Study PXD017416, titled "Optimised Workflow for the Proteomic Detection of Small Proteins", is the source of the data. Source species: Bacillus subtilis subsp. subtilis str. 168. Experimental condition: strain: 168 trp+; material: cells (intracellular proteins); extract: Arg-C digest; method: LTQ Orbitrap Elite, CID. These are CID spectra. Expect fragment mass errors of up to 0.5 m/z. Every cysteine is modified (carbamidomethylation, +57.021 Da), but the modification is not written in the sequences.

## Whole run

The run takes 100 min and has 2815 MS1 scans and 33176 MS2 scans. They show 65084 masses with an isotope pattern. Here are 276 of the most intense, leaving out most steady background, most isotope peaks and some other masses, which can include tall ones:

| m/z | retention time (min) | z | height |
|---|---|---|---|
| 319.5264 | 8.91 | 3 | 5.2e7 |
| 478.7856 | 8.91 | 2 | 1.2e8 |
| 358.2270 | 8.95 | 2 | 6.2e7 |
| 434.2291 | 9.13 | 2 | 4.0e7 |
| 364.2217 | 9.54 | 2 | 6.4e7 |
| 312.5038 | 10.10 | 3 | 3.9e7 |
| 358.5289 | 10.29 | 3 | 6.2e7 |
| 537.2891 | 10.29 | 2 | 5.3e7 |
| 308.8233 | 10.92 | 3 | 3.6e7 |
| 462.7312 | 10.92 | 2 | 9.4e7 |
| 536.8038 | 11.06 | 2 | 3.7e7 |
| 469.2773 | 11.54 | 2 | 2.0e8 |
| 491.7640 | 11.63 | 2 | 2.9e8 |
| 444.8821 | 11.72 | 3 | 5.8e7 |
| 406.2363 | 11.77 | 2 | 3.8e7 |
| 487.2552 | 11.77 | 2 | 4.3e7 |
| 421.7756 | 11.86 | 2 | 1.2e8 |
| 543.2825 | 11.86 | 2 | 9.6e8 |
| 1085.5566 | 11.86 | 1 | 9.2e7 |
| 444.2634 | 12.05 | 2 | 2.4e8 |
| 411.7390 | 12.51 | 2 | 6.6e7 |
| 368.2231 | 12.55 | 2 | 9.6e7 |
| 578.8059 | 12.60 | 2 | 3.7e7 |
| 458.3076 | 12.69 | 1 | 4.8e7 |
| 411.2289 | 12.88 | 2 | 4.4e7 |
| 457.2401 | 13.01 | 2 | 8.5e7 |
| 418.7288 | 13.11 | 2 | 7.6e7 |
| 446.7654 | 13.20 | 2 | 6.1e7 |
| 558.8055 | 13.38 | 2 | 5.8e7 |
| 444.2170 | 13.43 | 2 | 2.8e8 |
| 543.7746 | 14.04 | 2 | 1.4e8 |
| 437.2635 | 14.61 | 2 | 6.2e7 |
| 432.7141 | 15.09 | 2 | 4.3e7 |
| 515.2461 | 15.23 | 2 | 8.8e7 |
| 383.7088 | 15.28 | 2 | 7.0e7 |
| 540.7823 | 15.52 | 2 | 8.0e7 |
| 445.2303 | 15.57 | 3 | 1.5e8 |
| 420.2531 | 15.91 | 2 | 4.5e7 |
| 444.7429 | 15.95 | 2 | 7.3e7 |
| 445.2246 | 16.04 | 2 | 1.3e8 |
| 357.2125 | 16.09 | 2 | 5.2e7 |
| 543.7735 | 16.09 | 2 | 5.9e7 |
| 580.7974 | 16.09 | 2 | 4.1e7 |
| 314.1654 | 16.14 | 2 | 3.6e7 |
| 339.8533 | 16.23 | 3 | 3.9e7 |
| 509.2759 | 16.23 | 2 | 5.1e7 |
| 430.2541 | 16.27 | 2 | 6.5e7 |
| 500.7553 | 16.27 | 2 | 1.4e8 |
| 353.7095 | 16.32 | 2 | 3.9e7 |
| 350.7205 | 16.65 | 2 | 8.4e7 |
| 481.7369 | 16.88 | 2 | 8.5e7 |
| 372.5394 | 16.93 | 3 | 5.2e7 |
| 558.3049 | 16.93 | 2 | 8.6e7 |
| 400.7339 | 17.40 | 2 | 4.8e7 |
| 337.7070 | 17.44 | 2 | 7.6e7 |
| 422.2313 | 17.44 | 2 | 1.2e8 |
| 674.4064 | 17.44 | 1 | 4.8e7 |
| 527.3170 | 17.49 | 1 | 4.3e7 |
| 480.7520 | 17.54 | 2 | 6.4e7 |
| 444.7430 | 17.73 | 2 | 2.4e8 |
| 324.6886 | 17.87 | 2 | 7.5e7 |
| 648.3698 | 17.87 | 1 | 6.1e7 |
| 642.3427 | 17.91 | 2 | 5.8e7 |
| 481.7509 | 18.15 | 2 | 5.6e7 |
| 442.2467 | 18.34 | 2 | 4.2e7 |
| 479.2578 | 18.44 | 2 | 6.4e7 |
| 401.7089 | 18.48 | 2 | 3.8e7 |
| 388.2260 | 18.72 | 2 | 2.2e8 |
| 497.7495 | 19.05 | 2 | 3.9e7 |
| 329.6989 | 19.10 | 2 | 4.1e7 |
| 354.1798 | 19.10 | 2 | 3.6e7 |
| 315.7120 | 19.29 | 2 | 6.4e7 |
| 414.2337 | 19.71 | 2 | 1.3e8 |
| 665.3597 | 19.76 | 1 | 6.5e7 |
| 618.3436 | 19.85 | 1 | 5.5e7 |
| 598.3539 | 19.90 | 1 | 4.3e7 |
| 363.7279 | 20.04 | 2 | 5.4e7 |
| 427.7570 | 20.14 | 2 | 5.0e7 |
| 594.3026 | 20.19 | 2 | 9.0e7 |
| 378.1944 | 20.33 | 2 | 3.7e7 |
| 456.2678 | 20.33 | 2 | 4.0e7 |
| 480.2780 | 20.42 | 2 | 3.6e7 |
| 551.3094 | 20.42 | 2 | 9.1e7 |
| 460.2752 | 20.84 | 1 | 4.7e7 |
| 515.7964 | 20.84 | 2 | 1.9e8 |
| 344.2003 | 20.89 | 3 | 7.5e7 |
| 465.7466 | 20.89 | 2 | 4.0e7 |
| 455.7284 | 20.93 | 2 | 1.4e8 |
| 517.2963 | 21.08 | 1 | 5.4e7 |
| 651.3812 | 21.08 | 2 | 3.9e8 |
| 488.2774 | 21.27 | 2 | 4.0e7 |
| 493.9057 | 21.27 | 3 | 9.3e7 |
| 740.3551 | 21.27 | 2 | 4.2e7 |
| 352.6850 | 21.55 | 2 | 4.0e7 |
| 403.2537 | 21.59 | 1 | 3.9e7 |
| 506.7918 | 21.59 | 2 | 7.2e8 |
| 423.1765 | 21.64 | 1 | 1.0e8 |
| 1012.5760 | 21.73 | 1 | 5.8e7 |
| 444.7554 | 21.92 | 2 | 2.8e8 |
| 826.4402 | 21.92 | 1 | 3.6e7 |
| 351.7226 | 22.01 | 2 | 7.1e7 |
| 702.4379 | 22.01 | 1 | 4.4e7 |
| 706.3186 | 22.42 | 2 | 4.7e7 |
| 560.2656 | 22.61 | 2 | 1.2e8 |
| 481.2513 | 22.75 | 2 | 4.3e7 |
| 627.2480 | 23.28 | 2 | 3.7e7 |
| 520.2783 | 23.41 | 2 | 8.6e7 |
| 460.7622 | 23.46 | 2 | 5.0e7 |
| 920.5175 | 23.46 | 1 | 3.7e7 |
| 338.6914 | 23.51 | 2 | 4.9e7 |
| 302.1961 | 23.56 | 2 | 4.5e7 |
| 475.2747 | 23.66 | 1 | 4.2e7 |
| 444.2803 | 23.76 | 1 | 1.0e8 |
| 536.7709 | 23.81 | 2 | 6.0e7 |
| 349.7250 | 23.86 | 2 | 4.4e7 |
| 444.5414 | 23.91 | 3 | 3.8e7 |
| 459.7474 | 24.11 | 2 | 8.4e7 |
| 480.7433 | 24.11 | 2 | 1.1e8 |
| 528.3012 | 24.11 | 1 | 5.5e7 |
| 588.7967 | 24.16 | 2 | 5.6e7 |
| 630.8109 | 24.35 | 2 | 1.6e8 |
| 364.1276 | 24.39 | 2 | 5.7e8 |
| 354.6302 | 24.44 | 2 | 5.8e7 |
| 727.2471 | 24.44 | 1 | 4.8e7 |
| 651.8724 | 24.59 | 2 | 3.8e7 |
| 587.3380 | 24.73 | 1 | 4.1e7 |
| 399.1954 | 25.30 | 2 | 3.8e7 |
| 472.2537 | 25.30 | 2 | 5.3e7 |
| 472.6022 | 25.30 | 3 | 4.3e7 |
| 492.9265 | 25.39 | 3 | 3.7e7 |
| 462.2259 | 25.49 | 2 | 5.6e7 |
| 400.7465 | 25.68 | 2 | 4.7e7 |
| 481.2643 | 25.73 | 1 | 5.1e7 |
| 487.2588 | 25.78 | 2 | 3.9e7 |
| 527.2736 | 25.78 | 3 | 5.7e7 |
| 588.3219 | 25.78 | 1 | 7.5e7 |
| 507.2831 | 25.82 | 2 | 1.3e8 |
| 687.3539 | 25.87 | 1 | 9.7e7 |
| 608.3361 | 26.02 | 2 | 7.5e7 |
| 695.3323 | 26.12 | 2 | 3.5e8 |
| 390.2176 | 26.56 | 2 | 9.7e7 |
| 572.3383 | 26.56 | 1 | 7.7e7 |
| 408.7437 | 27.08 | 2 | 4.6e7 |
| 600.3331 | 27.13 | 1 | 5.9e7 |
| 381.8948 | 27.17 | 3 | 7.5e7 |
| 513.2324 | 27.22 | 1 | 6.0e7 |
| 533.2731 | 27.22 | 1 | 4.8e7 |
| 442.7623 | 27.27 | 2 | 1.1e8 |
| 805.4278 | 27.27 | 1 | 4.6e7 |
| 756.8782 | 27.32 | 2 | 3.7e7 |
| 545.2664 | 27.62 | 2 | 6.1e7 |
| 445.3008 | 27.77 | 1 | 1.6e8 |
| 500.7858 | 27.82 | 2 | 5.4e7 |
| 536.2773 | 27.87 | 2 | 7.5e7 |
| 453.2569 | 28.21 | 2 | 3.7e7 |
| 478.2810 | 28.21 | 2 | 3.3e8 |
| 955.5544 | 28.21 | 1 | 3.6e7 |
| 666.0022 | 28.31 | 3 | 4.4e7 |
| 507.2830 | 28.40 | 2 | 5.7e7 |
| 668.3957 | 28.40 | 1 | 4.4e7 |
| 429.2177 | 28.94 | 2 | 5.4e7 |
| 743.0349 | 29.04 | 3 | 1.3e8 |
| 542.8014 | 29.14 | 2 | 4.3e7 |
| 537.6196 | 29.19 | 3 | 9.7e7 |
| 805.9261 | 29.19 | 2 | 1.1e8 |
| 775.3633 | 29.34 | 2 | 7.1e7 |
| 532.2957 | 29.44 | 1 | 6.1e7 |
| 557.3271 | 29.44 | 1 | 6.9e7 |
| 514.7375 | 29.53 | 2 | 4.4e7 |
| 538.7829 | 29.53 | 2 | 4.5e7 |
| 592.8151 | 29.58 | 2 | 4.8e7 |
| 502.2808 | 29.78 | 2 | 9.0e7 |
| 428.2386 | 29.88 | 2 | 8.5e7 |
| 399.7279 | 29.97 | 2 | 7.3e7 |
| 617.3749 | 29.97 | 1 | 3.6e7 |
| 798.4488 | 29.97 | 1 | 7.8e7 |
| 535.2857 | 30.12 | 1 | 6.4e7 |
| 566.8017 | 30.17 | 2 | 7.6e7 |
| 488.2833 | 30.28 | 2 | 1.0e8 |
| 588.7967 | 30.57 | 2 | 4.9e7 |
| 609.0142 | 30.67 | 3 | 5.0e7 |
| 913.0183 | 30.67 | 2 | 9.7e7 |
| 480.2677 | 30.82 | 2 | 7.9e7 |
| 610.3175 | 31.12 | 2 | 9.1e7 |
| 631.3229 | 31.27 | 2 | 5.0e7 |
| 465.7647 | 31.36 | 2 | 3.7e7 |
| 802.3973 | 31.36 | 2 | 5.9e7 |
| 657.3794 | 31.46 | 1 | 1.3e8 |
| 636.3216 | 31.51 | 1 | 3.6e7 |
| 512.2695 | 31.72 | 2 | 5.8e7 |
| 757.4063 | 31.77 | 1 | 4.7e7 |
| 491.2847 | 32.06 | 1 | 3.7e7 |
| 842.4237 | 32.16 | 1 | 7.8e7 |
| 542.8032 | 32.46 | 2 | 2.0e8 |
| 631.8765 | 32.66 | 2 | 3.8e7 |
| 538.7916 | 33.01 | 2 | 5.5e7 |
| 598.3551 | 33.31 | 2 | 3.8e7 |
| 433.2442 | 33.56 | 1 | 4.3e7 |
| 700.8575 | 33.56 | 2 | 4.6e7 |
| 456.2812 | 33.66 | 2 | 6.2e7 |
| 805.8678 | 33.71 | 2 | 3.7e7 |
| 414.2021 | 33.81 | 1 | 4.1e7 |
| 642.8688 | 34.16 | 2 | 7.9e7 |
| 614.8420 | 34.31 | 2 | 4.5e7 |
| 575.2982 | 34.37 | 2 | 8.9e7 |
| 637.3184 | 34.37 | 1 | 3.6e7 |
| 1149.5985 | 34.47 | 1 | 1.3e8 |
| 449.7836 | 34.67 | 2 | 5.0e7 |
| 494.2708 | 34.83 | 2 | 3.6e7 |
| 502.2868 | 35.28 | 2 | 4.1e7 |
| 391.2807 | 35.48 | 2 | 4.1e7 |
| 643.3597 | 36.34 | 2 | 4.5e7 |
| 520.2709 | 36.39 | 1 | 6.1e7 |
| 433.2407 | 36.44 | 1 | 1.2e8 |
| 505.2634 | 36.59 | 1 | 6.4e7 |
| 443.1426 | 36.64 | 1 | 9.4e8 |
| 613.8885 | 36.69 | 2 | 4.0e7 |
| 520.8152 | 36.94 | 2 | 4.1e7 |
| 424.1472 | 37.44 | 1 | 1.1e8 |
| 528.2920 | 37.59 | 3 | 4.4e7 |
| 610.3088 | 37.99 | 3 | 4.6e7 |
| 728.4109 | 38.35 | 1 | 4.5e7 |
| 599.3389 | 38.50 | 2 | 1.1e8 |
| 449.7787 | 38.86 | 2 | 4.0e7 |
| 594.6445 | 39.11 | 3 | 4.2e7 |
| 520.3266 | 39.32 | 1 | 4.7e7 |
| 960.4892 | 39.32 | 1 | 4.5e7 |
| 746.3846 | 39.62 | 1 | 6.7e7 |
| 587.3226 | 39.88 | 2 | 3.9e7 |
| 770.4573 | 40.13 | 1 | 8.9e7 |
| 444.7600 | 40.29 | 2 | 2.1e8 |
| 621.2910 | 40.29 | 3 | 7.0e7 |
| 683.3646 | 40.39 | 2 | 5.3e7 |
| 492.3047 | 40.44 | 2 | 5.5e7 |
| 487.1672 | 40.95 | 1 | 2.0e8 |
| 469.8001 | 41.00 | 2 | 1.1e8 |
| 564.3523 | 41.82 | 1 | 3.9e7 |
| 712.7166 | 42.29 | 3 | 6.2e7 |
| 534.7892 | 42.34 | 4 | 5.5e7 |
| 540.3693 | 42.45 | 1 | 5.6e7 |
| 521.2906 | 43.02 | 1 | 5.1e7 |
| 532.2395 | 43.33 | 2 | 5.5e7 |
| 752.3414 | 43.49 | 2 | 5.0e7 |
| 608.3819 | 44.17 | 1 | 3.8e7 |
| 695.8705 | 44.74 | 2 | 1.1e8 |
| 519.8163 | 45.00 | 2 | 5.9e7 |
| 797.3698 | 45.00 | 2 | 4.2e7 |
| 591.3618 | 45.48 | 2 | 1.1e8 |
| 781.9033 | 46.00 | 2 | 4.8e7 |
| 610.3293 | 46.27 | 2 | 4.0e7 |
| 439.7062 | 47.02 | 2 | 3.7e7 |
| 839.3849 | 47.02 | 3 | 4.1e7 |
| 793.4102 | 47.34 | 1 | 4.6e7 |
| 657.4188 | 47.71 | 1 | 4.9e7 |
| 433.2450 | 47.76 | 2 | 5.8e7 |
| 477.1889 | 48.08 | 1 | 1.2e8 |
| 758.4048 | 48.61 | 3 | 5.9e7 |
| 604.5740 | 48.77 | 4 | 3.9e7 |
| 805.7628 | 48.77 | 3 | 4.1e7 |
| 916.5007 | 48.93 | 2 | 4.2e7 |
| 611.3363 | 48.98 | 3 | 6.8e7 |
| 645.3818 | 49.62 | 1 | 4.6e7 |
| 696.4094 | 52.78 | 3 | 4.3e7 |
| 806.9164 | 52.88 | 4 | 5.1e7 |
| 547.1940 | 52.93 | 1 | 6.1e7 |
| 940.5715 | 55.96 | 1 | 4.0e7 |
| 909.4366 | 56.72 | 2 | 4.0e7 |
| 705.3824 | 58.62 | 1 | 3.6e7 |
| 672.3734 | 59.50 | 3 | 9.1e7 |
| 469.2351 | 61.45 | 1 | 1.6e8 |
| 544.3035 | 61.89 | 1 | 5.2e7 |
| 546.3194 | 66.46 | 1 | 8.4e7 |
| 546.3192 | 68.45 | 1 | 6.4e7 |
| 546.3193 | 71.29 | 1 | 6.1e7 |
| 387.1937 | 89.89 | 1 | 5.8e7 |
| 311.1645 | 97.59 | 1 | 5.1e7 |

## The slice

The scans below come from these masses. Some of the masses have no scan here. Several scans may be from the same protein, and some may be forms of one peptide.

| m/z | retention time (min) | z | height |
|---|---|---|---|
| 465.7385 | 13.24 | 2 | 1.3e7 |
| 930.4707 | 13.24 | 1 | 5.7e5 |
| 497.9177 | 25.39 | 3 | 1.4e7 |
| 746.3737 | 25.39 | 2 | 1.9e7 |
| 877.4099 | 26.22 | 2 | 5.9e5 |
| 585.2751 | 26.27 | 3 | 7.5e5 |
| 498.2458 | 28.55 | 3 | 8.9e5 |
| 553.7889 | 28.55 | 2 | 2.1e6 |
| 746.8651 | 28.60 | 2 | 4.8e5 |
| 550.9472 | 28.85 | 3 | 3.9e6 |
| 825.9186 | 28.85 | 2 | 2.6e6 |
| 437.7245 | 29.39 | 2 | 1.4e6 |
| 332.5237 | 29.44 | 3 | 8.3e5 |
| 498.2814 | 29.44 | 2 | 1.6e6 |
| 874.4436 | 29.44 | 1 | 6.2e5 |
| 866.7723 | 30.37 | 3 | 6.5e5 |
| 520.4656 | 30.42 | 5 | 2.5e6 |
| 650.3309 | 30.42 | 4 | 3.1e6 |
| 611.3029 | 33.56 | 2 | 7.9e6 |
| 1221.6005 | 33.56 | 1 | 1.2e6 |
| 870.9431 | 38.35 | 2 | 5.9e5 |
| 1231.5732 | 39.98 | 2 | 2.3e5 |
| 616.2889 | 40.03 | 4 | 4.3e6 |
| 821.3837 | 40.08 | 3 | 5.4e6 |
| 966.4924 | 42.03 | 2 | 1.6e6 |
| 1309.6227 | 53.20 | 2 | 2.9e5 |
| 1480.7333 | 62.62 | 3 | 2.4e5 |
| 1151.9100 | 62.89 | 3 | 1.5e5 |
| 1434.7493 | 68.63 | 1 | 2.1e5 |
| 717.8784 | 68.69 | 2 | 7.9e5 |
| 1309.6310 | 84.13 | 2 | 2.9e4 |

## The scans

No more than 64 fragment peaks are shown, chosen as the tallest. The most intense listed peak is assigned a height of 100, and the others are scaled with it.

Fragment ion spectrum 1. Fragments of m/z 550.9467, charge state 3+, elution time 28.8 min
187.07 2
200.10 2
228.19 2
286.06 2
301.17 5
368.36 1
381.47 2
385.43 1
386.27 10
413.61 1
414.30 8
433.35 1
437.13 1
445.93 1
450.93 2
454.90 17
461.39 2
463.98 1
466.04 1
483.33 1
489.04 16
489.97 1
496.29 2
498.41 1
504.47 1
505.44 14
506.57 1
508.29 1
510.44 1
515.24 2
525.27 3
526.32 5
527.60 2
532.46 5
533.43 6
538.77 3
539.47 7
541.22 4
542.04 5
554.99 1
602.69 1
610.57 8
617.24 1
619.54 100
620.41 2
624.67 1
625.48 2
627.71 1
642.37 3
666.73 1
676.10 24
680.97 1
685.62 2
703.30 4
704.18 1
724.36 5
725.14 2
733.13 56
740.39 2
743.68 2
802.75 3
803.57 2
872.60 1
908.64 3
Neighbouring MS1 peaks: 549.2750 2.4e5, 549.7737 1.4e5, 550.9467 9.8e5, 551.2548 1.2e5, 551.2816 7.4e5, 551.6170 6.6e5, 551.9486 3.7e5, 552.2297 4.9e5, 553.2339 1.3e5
Rank 1: GENIEVTPALKDHVE
Certainty: very strong, 99%
Other contenders: none
From: Ribosome hibernation promotion factor (yvyD, P28368)
Labelled peaks: 187.07 (b2); 301.17 (b3); 386.27 (a4); 414.30 (b4); 454.90 (y8(2+)); 489.04 (y13(3+)); 505.44 (y9(2+)); 525.27 (b5-H2O); 619.54 (y11(2+)); 642.37 (b6); 676.10 (y12(2+)); 733.13 (y13(2+)); 908.64 (y8)

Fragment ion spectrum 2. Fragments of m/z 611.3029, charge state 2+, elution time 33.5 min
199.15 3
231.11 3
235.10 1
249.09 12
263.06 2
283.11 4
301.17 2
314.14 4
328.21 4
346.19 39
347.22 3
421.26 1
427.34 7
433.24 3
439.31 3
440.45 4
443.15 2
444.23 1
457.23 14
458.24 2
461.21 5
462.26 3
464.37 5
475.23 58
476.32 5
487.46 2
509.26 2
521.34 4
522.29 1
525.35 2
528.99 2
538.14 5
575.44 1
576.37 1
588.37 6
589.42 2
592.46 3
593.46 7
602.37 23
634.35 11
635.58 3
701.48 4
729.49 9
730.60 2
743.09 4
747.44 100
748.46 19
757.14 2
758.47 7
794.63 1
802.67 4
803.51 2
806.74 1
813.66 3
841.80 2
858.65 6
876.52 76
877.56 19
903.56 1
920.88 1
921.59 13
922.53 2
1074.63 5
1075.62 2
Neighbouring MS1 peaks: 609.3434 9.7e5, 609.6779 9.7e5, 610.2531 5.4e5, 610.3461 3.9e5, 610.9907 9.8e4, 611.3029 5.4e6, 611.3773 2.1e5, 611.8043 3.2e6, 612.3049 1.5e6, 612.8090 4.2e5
Rank 1: DGKYGLIEPTE
Certainty: very strong, 99%
Other contenders: none
From: Ribosome hibernation promotion factor (yvyD, P28368)
Labelled peaks: 231.11 (y2-H2O); 249.09 (y2); 283.11 (b3-H2O); 301.17 (b3); 328.21 (y3-H2O); 346.19 (y3); 457.23 (y4-H2O); 464.37 (b4); 475.23 (y4); 476.32 (y4 isotope); 521.34 (b5); 522.29 (b5 isotope); 525.35 (y9(2+)); 588.37 (y5); 589.42 (y5 isotope); 602.37 (parent-H2O(2+)); 634.35 (b6); 701.48 (y6); 729.49 (b7-H2O); 730.60 (b7-H2O isotope); 747.44 (b7); 748.46 (b7 isotope); 758.47 (y7); 876.52 (b8); 877.56 (b8 isotope); 921.59 (y8); 922.53 (y8 isotope); 1074.63 (b10); 1075.62 (b10 isotope)

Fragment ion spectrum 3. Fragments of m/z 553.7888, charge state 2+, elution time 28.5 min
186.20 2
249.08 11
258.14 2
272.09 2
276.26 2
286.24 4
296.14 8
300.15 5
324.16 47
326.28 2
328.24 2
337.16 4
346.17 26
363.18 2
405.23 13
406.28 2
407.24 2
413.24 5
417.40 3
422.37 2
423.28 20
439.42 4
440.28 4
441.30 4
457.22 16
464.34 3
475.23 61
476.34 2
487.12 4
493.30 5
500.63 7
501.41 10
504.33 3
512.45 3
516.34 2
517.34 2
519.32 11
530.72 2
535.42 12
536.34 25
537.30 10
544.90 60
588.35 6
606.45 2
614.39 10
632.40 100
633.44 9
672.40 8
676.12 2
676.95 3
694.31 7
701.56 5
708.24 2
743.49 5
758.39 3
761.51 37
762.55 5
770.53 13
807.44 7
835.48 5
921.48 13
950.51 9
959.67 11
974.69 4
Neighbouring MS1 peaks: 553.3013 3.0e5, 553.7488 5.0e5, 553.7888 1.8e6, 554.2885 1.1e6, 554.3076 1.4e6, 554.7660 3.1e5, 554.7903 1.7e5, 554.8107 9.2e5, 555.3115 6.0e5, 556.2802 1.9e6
Against scan 2, this peptide measures about 115.03 Da lighter. The peaks in common include scan 2's y2, y3, y4, y5, y7 and y8. Moved by the same mass: that scan's b3 to 186.20 (b2 here), b5 to 406.28 (b4 here), b6 to 519.32 (b5 here), b7 to 632.40 (b6 here), b8 to 761.51 (b7 here).
Rank 1: GKYGLIEPTE
Certainty: very strong, 99%
Other contenders: none
From: Ribosome hibernation promotion factor (yvyD, P28368)
Labelled peaks: 186.20 (b2); 249.08 (y2); 328.24 (y3-H2O); 346.17 (y3); 406.28 (b4); 457.22 (y4-H2O); 475.23 (y4); 476.34 (y4 isotope); 501.41 (b5-H2O); 519.32 (b5); 544.90 (parent-H2O(2+)); 588.35 (y5); 614.39 (b6-H2O); 632.40 (b6); 633.44 (b6 isotope); 743.49 (b7-H2O); 758.39 (y7); 761.51 (b7); 762.55 (b7 isotope); 921.48 (y8); 959.67 (b9)

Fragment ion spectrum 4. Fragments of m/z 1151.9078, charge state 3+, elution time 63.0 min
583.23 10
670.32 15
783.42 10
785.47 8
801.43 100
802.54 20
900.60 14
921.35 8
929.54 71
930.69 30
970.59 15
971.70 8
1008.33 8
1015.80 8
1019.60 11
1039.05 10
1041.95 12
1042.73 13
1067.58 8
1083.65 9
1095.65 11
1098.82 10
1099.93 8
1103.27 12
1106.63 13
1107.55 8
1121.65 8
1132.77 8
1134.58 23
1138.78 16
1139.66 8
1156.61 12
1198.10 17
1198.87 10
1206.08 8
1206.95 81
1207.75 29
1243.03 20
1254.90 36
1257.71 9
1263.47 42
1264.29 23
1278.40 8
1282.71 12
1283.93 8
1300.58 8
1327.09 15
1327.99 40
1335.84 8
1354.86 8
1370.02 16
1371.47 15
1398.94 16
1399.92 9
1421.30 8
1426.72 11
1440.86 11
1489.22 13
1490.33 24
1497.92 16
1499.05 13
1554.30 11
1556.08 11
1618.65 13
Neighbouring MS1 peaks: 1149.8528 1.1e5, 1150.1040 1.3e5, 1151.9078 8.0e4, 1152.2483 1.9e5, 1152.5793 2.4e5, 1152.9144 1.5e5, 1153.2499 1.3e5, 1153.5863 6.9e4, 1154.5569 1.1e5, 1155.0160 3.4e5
Rank 1: PETIDQTNASVSQSQQDLIDQLLKPEVQESL
Certainty: strong, 90%
Other contenders: none
From: Uncharacterized protein YjlC (yjlC, O34633)
Labelled peaks: 783.42 (y7-H2O); 785.47 (b7); 801.43 (y7); 802.54 (y7 isotope); 929.54 (y8); 930.69 (y8 isotope); 970.59 (b9); 971.70 (b9 isotope); 1019.60 (b19-H2O(2+)); 1041.95 (y18(2+)); 1042.73 (y9); 1156.61 (b11); 1206.95 (b22(2+)); 1243.03 (y22(2+)); 1263.47 (b23(2+)); 1278.40 (y23(2+)); 1398.94 (y12); 1399.92 (y12 isotope); 1618.65 (b29(2+))

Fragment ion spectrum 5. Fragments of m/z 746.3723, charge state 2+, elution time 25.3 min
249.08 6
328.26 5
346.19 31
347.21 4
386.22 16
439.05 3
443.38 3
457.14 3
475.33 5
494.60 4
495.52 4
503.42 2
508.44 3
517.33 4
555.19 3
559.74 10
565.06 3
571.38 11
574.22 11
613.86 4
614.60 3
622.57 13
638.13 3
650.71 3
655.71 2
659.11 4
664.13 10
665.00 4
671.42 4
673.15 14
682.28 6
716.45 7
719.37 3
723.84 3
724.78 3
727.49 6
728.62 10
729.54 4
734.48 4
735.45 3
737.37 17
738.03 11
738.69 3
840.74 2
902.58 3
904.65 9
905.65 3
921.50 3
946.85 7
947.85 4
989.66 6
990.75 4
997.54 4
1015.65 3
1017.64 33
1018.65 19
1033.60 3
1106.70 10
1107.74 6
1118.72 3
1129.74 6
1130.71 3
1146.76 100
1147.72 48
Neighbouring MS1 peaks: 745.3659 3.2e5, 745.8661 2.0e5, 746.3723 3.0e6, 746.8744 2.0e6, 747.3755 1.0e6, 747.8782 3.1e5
Relative to scan 2, this peptide measures about 270.14 Da heavier. Shared peaks include that scan's y2, y3, y4 and y8. Moved by the same mass: scan 2's b3 to 571.38 (b5 here), b4 to 734.48 (b6 here), b6 to 904.65 (b8 here), b7 to 1017.64 (b9 here), b8 to 1146.76 (b10 here).
Rank 1: RNDGKYGLIEPTE
Certainty: very strong, 99%
Other contenders: none
From: Ribosome hibernation promotion factor (yvyD, P28368)
Labelled peaks: 249.08 (y2); 328.26 (y3-H2O); 346.19 (y3); 386.22 (b3); 443.38 (b4); 475.33 (y4); 571.38 (b5); 574.22 (b10(2+)); 622.57 (b11(2+)); 664.13 (b12-H2O(2+)); 673.15 (b12(2+)); 716.45 (b6-H2O); 734.48 (b6); 735.45 (b6 isotope); 737.37 (parent-H2O(2+)); 904.65 (b8); 905.65 (b8 isotope); 921.50 (y8); 989.66 (a9); 1017.64 (b9); 1018.65 (b9 isotope); 1106.70 (y10); 1107.74 (y10 isotope); 1118.72 (a10); 1129.74 (b10-NH3); 1130.71 (b10-NH3 isotope); 1146.76 (b10); 1147.72 (b10 isotope)

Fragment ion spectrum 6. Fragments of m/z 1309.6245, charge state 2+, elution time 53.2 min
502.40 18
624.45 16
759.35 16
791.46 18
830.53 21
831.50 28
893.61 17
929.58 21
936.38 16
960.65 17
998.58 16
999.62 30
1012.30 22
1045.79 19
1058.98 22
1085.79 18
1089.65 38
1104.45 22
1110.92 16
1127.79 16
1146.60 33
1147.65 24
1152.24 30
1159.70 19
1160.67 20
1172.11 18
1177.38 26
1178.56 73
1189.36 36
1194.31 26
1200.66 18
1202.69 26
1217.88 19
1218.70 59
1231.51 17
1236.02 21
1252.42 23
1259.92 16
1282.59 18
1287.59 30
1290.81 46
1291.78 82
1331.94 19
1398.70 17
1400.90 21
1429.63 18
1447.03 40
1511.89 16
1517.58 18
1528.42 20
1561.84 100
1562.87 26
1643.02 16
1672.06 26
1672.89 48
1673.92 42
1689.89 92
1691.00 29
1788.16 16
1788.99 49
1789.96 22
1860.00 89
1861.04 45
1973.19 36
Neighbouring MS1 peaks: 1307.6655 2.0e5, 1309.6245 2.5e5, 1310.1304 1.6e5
Rank 1: GLGSDTDIAVQDDIEEEESLDIVR
Certainty: very strong, 99%
Other contenders: none
From: Ribosome hibernation promotion factor (yvyD, P28368)
Labelled peaks: 502.40 (y4); 759.35 (b8); 830.53 (b9); 831.50 (y7); 929.58 (b10); 960.65 (y8); 1089.65 (y9); 1200.66 (y10-H2O); 1218.70 (y10); 1287.59 (b13); 1331.94 (y11); 1400.90 (b14); 1447.03 (y12); 1511.89 (b15-H2O); 1561.84 (y13); 1562.87 (y13 isotope); 1672.89 (y14-NH3); 1673.92 (y14-NH3 isotope); 1689.89 (y14); 1691.00 (y14 isotope); 1788.99 (y15); 1789.96 (y15 isotope); 1860.00 (y16); 1861.04 (y16 isotope); 1973.19 (y17)

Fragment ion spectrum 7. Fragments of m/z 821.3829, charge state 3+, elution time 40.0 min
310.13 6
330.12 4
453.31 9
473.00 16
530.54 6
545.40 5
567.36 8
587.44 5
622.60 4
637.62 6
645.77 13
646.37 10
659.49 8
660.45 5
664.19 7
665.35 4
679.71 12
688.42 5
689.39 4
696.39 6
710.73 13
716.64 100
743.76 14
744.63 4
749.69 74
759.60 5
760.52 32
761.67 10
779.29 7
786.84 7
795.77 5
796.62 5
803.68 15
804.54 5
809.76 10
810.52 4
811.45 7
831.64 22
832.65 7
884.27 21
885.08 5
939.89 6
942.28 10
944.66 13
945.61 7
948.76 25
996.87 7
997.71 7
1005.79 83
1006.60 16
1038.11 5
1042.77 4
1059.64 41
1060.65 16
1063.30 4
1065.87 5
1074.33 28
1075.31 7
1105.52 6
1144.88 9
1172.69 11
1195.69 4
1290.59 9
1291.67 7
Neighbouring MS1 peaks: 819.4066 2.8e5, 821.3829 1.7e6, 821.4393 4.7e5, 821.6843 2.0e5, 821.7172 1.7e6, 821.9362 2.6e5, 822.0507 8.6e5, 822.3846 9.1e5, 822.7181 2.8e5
Rank 1: SEVHNEDMYNAIDLATNKLER
Certainty: strong, 90%
Other contenders: none
From: Ribosome hibernation promotion factor (yvyD, P28368)
Labelled peaks: 453.31 (b4); 473.00 (y8(2+)); 530.54 (y9(2+)); 545.40 (y4); 567.36 (b5); 622.60 (y11(2+)); 645.77 (b11(2+)); 659.49 (y5); 679.71 (y12(2+)); 696.39 (b6); 716.64 (y18(3+)); 749.69 (y19(3+)); 760.52 (y6); 761.67 (y6 isotope); 811.45 (b7); 831.64 (y7); 832.65 (y7 isotope); 884.27 (y15(2+)); 944.66 (y8); 945.61 (y8 isotope); 948.76 (y16(2+)); 1005.79 (y17(2+)); 1059.64 (y9); 1060.65 (y9 isotope); 1074.33 (y18(2+)); 1105.52 (b9); 1144.88 (b20(2+)); 1172.69 (y10); 1290.59 (b11); 1291.67 (b11 isotope)

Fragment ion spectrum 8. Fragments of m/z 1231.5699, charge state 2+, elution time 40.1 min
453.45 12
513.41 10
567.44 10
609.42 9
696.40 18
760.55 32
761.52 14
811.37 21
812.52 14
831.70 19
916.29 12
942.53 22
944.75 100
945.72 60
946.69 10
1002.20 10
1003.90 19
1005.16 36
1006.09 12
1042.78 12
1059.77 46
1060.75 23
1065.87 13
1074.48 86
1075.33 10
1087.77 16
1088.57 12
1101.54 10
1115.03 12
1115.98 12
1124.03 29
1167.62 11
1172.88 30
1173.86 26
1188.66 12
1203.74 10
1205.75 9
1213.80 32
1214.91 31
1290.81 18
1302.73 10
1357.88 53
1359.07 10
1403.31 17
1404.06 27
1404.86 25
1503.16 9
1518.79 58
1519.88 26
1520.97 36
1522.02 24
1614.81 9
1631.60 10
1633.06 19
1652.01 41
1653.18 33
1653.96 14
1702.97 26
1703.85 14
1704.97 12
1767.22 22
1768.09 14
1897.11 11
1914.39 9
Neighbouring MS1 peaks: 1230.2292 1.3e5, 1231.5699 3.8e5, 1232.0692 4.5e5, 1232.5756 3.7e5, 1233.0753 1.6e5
Same neutral mass as scan 7, in a different charge state and at about the same time. Shared peaks include scan 7's b7, b11, y6, y7, y8, y9, y10 and y18(2+).
Rank 1: SEVHNEDMYNAIDLATNKLER
Certainty: strong, 90%
Other contenders: none
From: Ribosome hibernation promotion factor (yvyD, P28368)
Labelled peaks: 453.45 (b4); 567.44 (b5); 696.40 (b6); 760.55 (y6); 761.52 (y6 isotope); 811.37 (b7); 831.70 (y7); 942.53 (b8); 944.75 (y8); 945.72 (y8 isotope); 1042.78 (y9-NH3); 1059.77 (y9); 1060.75 (y9 isotope); 1074.48 (y18(2+)); 1172.88 (y10); 1173.86 (y10 isotope); 1290.81 (b11); 1357.88 (y12); 1359.07 (y12 isotope); 1518.79 (b13); 1519.88 (b13 isotope); 1520.97 (y13); 1522.02 (y13 isotope); 1614.81 (b14-NH3); 1652.01 (y14); 1653.18 (y14 isotope); 1702.97 (b15); 1703.85 (b15 isotope)

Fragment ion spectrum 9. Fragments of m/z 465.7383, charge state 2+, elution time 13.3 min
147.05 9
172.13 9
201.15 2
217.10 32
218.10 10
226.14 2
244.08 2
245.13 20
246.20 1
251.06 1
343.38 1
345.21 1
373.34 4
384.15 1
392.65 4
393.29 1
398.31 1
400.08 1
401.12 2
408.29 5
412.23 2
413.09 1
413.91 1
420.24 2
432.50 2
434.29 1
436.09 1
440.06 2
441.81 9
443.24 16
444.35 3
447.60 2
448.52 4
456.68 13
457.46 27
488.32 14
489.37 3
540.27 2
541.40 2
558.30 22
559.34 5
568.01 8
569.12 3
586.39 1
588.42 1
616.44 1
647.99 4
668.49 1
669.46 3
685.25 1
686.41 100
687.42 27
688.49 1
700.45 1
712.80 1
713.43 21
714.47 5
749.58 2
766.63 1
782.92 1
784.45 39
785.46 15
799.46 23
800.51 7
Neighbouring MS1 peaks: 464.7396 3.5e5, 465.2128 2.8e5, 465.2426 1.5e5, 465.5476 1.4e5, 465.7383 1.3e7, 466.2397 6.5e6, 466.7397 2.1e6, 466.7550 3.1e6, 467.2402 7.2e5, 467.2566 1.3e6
Rank 1: MLKDPQAQ
Certainty: very strong, 99%
Other contenders: none
From: Uncharacterized protein YjlC (yjlC, O34633)
Labelled peaks: 147.05 (y1); 217.10 (a2); 245.13 (b2); 373.34 (b3); 443.24 (y4); 444.35 (y4 isotope); 456.68 (parent-H2O(2+)); 488.32 (b4); 489.37 (b4 isotope); 540.27 (y5-H2O); 558.30 (y5); 559.34 (y5 isotope); 669.46 (y6-NH3); 686.41 (y6); 687.42 (y6 isotope); 713.43 (b6); 714.47 (b6 isotope); 784.45 (b7); 785.46 (b7 isotope); 799.46 (y7); 800.51 (y7 isotope)

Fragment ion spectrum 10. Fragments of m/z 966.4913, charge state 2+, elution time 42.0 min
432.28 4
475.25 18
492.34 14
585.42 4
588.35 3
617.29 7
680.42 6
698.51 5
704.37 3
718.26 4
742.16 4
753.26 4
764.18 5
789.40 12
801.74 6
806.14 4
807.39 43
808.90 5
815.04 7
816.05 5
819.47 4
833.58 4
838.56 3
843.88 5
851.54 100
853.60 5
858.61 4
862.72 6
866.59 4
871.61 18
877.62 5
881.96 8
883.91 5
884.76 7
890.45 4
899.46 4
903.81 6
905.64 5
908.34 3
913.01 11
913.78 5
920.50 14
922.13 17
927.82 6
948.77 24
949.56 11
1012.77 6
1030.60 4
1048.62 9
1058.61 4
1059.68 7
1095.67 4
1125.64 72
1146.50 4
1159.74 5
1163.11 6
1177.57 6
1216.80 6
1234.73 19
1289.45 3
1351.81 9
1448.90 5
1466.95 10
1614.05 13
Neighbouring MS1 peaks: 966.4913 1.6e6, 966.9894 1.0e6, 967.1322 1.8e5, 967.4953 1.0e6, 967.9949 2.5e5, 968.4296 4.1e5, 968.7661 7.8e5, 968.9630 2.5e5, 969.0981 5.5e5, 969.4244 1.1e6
Rank 1: IIEQTIGEKLPEDFQTA
Certainty: very strong, 99%
Other contenders: none
From: Acetyl-coenzyme A carboxylase carboxyl transferase subunit beta (accD, C0SP93)
Labelled peaks: 585.42 (b5); 680.42 (b6-H2O); 698.51 (b6); 807.39 (y7); 853.60 (y15(2+)); 866.59 (b8-H2O); 871.61 (b15(2+)); 913.01 (b16-H2O(2+)); 920.50 (y8); 922.13 (b16(2+)); 1012.77 (b9); 1030.60 (y9-H2O); 1048.62 (y9); 1125.64 (b10); 1159.74 (y10-H2O); 1177.57 (y10); 1216.80 (y11-H2O); 1234.73 (y11); 1351.81 (b12); 1466.95 (b13); 1614.05 (b14)

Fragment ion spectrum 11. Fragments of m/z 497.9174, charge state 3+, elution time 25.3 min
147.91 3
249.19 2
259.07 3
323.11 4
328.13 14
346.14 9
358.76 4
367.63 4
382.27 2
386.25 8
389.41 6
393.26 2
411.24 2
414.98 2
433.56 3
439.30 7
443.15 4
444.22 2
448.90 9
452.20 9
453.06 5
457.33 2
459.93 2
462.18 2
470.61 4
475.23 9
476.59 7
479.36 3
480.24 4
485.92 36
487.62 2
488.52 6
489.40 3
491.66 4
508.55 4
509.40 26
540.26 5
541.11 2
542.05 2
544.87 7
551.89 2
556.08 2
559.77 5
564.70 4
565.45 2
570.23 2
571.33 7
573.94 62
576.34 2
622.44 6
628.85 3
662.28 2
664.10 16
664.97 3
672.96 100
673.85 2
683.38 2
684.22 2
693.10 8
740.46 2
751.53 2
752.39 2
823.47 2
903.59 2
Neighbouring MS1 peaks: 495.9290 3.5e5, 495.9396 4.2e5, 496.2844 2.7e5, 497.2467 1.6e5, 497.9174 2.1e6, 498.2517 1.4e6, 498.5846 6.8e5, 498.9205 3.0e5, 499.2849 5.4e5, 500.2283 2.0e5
Same neutral mass as scan 5, at another charge and at about the same time. The peaks in common include scan 5's b4, b5, b10(2+), b11(2+), b12(2+), y2, y3 and y4.
Rank 1: RNDGKYGLIEPTE
Certainty: very strong, 99%
Other contenders: none
From: Ribosome hibernation promotion factor (yvyD, P28368)
Labelled peaks: 249.19 (y2); 328.13 (y3-H2O); 346.14 (y3); 386.25 (b3); 443.15 (b4); 444.22 (b4 isotope); 448.90 (b12(3+)); 475.23 (y4); 509.40 (b9(2+)); 571.33 (b5); 573.94 (b10(2+)); 622.44 (b11(2+)); 664.10 (b12-H2O(2+)); 672.96 (b12(2+))

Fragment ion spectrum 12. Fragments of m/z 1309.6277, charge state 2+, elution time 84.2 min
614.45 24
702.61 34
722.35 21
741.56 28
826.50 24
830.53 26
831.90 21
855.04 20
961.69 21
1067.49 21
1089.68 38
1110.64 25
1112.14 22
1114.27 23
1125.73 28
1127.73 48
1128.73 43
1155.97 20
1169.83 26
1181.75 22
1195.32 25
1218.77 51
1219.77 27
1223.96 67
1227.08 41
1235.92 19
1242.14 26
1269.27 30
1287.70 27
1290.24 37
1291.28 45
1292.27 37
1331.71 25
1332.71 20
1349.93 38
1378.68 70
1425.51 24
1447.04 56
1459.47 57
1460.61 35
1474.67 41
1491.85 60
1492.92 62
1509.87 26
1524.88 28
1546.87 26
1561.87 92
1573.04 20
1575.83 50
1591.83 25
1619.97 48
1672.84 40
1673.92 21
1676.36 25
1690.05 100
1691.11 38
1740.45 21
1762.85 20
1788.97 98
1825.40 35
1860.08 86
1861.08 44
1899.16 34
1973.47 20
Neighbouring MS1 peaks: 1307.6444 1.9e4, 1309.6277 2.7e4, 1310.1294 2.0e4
The same precursor as scan 6, but 31 min later. The peaks in common include that scan's y9, y10, y11, y12, y13, y14, y15 and y16.
Rank 1: GLGSDTDIAVQDDIEEEESLDIVR
Certainty: strong, 90%
Other contenders: none
From: Ribosome hibernation promotion factor (yvyD, P28368)
Labelled peaks: 702.61 (y6); 741.56 (b8-H2O); 830.53 (b9); 1089.68 (y9); 1218.77 (y10); 1219.77 (y10 isotope); 1287.70 (b13); 1331.71 (y11); 1332.71 (y11 isotope); 1447.04 (y12); 1561.87 (y13); 1690.05 (y14); 1691.11 (y14 isotope); 1788.97 (y15); 1860.08 (y16); 1861.08 (y16 isotope)

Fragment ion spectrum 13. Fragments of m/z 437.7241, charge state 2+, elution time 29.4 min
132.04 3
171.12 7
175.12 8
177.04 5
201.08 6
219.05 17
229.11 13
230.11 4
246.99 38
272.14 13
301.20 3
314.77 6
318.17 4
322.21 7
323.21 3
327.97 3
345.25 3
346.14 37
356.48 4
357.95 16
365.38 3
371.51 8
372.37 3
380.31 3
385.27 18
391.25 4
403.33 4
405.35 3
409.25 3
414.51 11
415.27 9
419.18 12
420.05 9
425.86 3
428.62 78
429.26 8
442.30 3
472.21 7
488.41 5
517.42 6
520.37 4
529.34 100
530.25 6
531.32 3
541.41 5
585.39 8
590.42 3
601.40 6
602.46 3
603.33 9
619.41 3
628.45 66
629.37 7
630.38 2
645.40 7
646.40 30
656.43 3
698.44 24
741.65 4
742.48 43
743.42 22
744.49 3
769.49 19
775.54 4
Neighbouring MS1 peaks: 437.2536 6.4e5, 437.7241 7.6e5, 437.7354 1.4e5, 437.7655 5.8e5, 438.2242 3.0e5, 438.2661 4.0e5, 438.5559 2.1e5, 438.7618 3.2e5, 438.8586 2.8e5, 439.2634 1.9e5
Rank 1: DMVSGLPR
Certainty: very strong, 98%
Other contenders: none
From: Cell shape-determining protein Mbl (mbl, P39751)
Labelled peaks: 175.12 (y1); 219.05 (a2); 229.11 (b2-H2O); 246.99 (b2); 272.14 (y2); 318.17 (a3); 346.14 (b3); 385.27 (y3); 428.62 (parent-H2O(2+)); 442.30 (y4); 472.21 (b5-H2O); 529.34 (y5); 530.25 (y5 isotope); 603.33 (b6); 628.45 (y6); 629.37 (y6 isotope)

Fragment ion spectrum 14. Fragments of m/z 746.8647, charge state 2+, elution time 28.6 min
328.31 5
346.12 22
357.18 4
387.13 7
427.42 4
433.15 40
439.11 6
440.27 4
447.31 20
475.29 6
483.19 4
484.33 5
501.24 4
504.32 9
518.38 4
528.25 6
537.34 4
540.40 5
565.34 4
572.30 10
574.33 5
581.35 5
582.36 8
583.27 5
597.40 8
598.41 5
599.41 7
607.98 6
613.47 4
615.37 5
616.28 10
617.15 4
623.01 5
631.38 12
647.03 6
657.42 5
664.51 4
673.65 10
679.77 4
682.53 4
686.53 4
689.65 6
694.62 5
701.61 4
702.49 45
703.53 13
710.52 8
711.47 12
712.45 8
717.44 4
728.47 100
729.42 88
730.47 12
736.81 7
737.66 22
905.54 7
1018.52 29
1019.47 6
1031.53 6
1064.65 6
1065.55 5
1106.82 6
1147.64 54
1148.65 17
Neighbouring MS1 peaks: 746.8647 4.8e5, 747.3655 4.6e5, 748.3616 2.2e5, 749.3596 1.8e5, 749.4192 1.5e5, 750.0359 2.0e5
Against scan 2, this peptide measures about 271.12 Da heavier. Recurring here: that scan's y3 and y4. Moved by the same mass: that scan's b3 to 572.30 (b5 here), b6 to 905.54 (b8 here), b7 to 1018.52 (b9 here), b8 to 1147.64 (b10 here).
Rank 1: RN[+0.9840]DGKYGLIEPTE
Certainty: strong, 95%
Other contenders: none
From: Ribosome hibernation promotion factor (yvyD, P28368)
Labelled peaks: 346.12 (y3); 387.13 (b3); 475.29 (y4); 572.30 (b5); 737.66 (parent-H2O(2+)); 905.54 (b8); 1018.52 (b9); 1019.47 (b9 isotope); 1031.53 (y9-H2O); 1147.64 (b10); 1148.65 (b10 isotope)

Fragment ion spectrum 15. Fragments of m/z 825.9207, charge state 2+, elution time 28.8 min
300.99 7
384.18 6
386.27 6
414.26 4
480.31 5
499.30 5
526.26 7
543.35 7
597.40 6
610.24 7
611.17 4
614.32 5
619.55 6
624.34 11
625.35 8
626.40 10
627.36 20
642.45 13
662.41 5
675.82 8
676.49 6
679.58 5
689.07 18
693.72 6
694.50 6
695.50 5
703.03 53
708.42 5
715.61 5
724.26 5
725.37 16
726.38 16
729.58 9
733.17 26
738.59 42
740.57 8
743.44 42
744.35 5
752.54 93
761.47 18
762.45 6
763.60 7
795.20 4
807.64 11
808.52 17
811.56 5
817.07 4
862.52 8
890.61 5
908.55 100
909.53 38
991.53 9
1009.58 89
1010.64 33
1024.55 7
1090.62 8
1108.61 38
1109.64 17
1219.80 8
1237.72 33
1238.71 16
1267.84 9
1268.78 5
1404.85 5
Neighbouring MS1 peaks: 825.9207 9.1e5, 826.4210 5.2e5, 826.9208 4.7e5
Same neutral mass as scan 1, in a different charge state and at about the same time. Shared peaks include scan 1's b4, b6, y8, y11(2+) and y13(2+).
Rank 1: GENIEVTPALKDHVE
Certainty: very strong, 99%
Other contenders: none
From: Ribosome hibernation promotion factor (yvyD, P28368)
Labelled peaks: 384.18 (y3); 386.27 (a4); 414.26 (b4); 499.30 (y4); 526.26 (b5-NH3); 543.35 (b5); 614.32 (a6); 619.55 (y11(2+)); 624.34 (b6-H2O); 627.36 (y5); 642.45 (b6); 703.03 (b13(2+)); 725.37 (b7-H2O); 726.38 (b7-NH3); 733.17 (y13(2+)); 740.57 (y6); 743.44 (b7); 744.35 (b7 isotope); 752.54 (b14(2+)); 811.56 (y7); 817.07 (parent-H2O(2+)); 890.61 (y8-H2O); 908.55 (y8); 909.53 (y8 isotope); 991.53 (y9-H2O); 1009.58 (y9); 1010.64 (y9 isotope); 1024.55 (b10); 1090.62 (y10-H2O); 1108.61 (y10); 1109.64 (y10 isotope); 1219.80 (y11-H2O); 1237.72 (y11); 1238.71 (y11 isotope); 1267.84 (b12); 1268.78 (b12 isotope); 1404.85 (b13)

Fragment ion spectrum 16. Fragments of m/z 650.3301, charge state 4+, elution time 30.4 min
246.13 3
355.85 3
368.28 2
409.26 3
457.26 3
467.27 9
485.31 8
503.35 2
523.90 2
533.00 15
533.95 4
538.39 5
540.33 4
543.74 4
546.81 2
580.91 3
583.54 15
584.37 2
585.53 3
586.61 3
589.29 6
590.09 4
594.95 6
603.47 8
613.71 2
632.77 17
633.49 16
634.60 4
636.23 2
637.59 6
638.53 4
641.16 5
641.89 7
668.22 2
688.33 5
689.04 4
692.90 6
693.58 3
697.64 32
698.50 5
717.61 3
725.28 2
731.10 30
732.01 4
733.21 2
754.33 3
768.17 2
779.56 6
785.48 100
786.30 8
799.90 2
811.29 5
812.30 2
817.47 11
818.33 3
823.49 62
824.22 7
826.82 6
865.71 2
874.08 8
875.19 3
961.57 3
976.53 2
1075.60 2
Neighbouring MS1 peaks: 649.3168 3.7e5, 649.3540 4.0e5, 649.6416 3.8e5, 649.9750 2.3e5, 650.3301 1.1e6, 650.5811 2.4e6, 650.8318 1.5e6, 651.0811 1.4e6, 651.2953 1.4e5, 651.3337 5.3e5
Rank 1: MNYNIRGENIEVTPALKDHVER
Certainty: very strong, 99%
Other contenders: none
From: Ribosome hibernation promotion factor (yvyD, P28368)
Labelled peaks: 246.13 (b2); 409.26 (b3); 533.00 (y9(2+)); 540.33 (y4); 583.54 (y10(2+)); 632.77 (y11(2+)); 636.23 (b5); 697.64 (y12(2+)); 731.10 (y19(3+)); 785.48 (y20(3+)); 817.47 (y21-H2O(3+) or y21-NH3(3+)); 823.49 (y21(3+))

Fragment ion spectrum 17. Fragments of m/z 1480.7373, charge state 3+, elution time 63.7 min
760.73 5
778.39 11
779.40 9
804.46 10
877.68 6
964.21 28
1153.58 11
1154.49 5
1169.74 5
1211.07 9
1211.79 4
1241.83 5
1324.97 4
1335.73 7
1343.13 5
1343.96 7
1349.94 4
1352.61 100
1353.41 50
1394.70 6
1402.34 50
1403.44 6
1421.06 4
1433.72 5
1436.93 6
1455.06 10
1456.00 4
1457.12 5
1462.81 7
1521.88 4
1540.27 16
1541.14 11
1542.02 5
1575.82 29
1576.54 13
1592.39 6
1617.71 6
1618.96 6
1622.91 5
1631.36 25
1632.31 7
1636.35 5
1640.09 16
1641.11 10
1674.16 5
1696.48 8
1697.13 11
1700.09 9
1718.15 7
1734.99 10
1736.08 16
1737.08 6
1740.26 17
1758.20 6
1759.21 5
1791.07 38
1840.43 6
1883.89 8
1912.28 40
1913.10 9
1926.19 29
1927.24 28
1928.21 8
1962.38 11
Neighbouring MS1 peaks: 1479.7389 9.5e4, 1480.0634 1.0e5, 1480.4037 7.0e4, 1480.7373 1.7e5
Rank 1: none found

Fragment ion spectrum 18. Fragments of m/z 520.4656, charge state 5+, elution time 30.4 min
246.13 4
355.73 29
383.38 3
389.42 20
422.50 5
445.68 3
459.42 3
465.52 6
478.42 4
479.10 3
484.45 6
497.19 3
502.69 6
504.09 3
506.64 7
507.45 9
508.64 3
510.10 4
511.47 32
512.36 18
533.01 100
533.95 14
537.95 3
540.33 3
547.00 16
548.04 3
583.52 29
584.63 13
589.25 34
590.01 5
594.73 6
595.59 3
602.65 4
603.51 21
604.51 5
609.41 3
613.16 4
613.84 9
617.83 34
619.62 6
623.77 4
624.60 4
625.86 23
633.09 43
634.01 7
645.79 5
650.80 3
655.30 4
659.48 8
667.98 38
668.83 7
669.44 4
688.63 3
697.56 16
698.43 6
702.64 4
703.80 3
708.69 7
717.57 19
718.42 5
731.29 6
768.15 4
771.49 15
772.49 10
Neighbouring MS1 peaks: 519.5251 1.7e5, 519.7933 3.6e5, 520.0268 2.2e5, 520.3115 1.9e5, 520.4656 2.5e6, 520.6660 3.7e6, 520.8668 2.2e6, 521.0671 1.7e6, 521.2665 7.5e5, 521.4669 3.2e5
Same neutral mass as scan 16, at another charge and at about the same time. Shared peaks include that scan's b2, y4, y9(2+), y10(2+), y11(2+) and y12(2+).
Rank 1: MNYNIRGENIEVTPALKDHVER
Certainty: strong, 90%
Other contenders: none
From: Ribosome hibernation promotion factor (yvyD, P28368)
Labelled peaks: 246.13 (b2); 533.01 (y9(2+)); 540.33 (y4); 547.00 (b9(2+)); 583.52 (y10(2+)); 603.51 (b10(2+)); 633.09 (y11(2+)); 655.30 (y5); 667.98 (b11(2+)); 697.56 (y12(2+)); 717.57 (b12(2+))

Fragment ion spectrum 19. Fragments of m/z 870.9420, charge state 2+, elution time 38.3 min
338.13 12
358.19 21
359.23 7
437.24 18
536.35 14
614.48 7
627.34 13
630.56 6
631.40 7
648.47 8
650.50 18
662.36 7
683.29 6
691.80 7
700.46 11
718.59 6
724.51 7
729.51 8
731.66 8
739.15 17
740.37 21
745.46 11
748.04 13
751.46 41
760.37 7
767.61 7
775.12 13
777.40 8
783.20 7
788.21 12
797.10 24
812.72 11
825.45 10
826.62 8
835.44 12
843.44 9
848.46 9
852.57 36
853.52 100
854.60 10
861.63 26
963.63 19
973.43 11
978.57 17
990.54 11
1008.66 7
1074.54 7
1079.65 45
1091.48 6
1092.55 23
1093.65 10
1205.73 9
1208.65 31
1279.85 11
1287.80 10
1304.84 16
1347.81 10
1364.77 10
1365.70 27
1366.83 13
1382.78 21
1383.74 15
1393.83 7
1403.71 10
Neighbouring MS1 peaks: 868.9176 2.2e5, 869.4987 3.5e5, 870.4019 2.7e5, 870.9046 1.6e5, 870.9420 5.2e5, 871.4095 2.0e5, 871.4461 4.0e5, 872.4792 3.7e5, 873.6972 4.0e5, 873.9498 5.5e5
Rank 1: VFTNAETNLTNVVYR
Certainty: very strong, 99%
Other contenders: none
From: Ribosome hibernation promotion factor (yvyD, P28368)
Labelled peaks: 338.13 (y2); 437.24 (y3); 536.35 (y4); 631.40 (y11-H2O(2+)); 650.50 (y5); 662.36 (b6); 745.46 (b7-H2O); 748.04 (y13(2+)); 751.46 (y6); 973.43 (b9-NH3); 978.57 (y8); 990.54 (b9); 1074.54 (b10-NH3); 1079.65 (y9); 1091.48 (b10); 1205.73 (b11); 1208.65 (y10); 1393.83 (y12); 1403.71 (b13)

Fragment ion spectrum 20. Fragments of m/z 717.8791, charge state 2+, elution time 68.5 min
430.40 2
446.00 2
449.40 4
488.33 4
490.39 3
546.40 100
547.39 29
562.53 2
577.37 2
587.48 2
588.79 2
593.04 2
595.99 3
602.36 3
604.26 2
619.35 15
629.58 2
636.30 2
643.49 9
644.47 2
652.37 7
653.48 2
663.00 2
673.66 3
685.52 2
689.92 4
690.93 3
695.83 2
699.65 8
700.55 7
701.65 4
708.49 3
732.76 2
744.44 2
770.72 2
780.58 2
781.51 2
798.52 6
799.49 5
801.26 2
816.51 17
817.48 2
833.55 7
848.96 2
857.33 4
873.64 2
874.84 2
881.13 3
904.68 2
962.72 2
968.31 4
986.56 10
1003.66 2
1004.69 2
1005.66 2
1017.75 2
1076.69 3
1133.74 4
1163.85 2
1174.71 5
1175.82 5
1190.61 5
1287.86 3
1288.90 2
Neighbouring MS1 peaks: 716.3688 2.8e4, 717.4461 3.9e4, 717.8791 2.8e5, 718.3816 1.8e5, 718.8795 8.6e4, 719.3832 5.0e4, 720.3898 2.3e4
Rank 1: AEASNETIGLFGLL
Certainty: very strong, 99%
Other contenders: none
From: Uncharacterized protein YjlC (yjlC, O34633)
Labelled peaks: 449.40 (y4); 602.36 (b6); 619.35 (y6); 798.52 (b8-H2O); 816.51 (b8); 817.48 (b8 isotope); 833.55 (y8); 986.56 (b10); 1076.69 (y10); 1133.74 (b11); 1163.85 (y11); 1190.61 (b12)

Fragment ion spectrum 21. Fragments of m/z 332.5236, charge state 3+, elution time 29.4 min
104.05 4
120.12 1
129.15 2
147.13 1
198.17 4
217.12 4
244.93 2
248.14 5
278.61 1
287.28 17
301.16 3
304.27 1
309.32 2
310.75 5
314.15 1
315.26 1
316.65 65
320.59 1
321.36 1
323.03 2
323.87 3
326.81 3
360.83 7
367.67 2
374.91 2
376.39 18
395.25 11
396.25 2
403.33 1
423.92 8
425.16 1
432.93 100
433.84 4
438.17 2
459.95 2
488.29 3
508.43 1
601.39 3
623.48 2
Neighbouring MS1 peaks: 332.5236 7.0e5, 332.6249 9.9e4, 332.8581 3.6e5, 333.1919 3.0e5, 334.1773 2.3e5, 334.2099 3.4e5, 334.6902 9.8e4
Rank 1: MLKDIFTK
Certainty: very strong, 99%
Other contenders: none
From: Acetyl-coenzyme A carboxylase carboxyl transferase subunit beta (accD, C0SP93)
Labelled peaks: 198.17 (y3(2+)); 217.12 (a2); 248.14 (y2); 301.16 (b5(2+)); 376.39 (y6(2+)); 395.25 (y3); 396.25 (y3 isotope); 423.92 (y7-H2O(2+)); 432.93 (y7(2+)); 488.29 (b4); 601.39 (b5)

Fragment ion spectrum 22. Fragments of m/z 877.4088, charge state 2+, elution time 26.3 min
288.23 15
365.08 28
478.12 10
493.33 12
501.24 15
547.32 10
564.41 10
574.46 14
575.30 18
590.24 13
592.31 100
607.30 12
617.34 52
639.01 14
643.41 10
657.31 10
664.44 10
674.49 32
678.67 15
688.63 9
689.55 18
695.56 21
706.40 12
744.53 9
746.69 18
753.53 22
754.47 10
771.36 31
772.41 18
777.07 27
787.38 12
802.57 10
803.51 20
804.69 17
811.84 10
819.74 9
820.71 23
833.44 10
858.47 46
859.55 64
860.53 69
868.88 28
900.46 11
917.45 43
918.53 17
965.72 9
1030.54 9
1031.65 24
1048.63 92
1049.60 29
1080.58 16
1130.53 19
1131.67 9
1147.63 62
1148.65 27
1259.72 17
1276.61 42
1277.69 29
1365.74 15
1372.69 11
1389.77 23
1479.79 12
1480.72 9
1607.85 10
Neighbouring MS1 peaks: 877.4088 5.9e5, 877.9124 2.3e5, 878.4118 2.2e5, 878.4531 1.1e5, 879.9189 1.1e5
Rank 1: NSYLEVMNERENQK
Certainty: very strong, 99%
Other contenders: none
From: Uncharacterized protein YjlC (yjlC, O34633)
Labelled peaks: 365.08 (b3); 478.12 (b4); 501.24 (y4-NH3); 574.46 (y9(2+)); 590.24 (b5-NH3); 607.30 (b5); 639.01 (y10(2+)); 657.31 (y5-NH3); 674.49 (y5); 689.55 (b6-NH3); 695.56 (y11(2+)); 706.40 (b6); 777.07 (y12(2+)); 803.51 (y6); 820.71 (y13(2+)); 900.46 (y7-NH3); 917.45 (y7); 918.53 (y7 isotope); 1030.54 (y8-H2O); 1048.63 (y8); 1049.60 (y8 isotope); 1080.58 (b9); 1130.53 (y9-NH3); 1131.67 (y9-NH3 isotope); 1147.63 (y9); 1148.65 (y9 isotope); 1259.72 (y10-NH3); 1276.61 (y10); 1277.69 (y10 isotope); 1365.74 (b11); 1372.69 (y11-NH3); 1389.77 (y11); 1479.79 (b12); 1480.72 (b12 isotope); 1607.85 (b13)

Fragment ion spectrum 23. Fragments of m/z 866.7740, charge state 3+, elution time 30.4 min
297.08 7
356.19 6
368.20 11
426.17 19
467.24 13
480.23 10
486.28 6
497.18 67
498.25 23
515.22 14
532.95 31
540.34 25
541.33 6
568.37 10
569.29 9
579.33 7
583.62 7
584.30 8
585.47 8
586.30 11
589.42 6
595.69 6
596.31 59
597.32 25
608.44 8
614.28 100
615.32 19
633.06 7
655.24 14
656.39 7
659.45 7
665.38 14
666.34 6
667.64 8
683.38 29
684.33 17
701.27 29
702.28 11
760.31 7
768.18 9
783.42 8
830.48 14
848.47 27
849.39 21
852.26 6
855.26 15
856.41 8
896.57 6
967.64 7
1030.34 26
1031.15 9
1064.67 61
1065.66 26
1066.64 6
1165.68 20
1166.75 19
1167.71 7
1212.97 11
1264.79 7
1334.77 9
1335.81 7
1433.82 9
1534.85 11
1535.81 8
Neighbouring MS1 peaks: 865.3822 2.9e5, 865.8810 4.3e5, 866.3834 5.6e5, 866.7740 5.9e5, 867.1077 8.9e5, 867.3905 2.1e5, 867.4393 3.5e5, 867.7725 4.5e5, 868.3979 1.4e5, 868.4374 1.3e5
The same neutral mass as scan 18, in a different charge state and at about the same time. Shared peaks include that scan's y4, y9(2+) and y11(2+).
Rank 1: MNYNIRGENIEVTPALKDHVER
Certainty: strong, 90%
Other contenders: none
From: Ribosome hibernation promotion factor (yvyD, P28368)
Labelled peaks: 497.18 (y13-H2O(3+)); 532.95 (y9(2+)); 540.34 (y4); 541.33 (y4 isotope); 584.30 (y15(3+)); 633.06 (y11(2+)); 655.24 (y5 or y17(3+)); 768.18 (b13(2+)); 783.42 (y6); 852.26 (b15(2+)); 896.57 (y7); 967.64 (y8); 1030.34 (b18(2+) or y18-NH3(2+)); 1064.67 (y9); 1065.66 (y9 isotope); 1165.68 (y10); 1212.97 (b21(2+)); 1264.79 (y11); 1334.77 (b11); 1335.81 (b11 isotope); 1433.82 (b12); 1534.85 (b13); 1535.81 (b13 isotope)

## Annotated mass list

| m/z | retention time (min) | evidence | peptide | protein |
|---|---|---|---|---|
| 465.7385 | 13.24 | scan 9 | MLKDPQAQ | yjlC |
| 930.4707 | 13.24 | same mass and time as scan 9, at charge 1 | MLKDPQAQ | yjlC |
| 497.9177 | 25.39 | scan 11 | RNDGKYGLIEPTE | yvyD |
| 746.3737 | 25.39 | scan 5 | RNDGKYGLIEPTE | yvyD |
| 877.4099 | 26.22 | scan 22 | NSYLEVMNERENQK | yjlC |
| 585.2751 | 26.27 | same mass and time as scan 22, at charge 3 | NSYLEVMNERENQK | yjlC |
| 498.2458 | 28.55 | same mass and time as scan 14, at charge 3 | RN[+0.9840]DGKYGLIEPTE | yvyD |
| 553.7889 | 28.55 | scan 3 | GKYGLIEPTE | yvyD |
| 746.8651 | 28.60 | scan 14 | RN[+0.9840]DGKYGLIEPTE | yvyD |
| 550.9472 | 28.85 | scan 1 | GENIEVTPALKDHVE | yvyD |
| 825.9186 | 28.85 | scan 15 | GENIEVTPALKDHVE | yvyD |
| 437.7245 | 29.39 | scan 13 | DMVSGLPR | mbl |
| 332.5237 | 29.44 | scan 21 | MLKDIFTK | accD |
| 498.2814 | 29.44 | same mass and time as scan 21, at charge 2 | MLKDIFTK | accD |
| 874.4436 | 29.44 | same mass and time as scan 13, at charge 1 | DMVSGLPR | mbl |
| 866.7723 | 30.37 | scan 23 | MNYNIRGENIEVTPALKDHVER | yvyD |
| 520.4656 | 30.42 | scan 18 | MNYNIRGENIEVTPALKDHVER | yvyD |
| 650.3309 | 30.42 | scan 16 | MNYNIRGENIEVTPALKDHVER | yvyD |
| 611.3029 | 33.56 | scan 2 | DGKYGLIEPTE | yvyD |
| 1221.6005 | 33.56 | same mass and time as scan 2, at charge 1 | DGKYGLIEPTE | yvyD |
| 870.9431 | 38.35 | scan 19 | VFTNAETNLTNVVYR | yvyD |
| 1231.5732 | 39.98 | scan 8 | SEVHNEDMYNAIDLATNKLER | yvyD |
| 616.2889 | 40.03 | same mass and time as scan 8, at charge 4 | SEVHNEDMYNAIDLATNKLER | yvyD |
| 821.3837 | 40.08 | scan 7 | SEVHNEDMYNAIDLATNKLER | yvyD |
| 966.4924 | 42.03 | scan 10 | IIEQTIGEKLPEDFQTA | accD |
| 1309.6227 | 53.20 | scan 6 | GLGSDTDIAVQDDIEEEESLDIVR | yvyD |
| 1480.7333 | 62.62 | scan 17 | unknown | - |
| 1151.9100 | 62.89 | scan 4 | PETIDQTNASVSQSQQDLIDQLLKPEVQESL | yjlC |
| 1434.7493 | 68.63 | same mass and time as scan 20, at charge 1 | AEASNETIGLFGLL | yjlC |
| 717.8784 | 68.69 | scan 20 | AEASNETIGLFGLL | yjlC |
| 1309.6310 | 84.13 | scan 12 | GLGSDTDIAVQDDIEEEESLDIVR | yvyD |

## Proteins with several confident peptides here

- Scans 1, 2, 3, 5, 6, 7, 8, 11, 12, 14, 15, 16, 18, 19 and 23: 8 peptides of Ribosome hibernation promotion factor (yvyD, P28368). These scans cover residues 1-22, 66-86, 112-135 and 162-189 of its 189 residues.
- Scans 4, 9, 20 and 22: 4 peptides of Uncharacterized protein YjlC (yjlC, O34633). These scans cover residues 2-32, 98-111, 113-120 and 127-140 of its 140 residues.
- Scans 10 and 21: 2 peptides of Acetyl-coenzyme A carboxylase carboxyl transferase subunit beta (accD, C0SP93). These scans cover residues 1-8 and 234-250 of its 290 residues.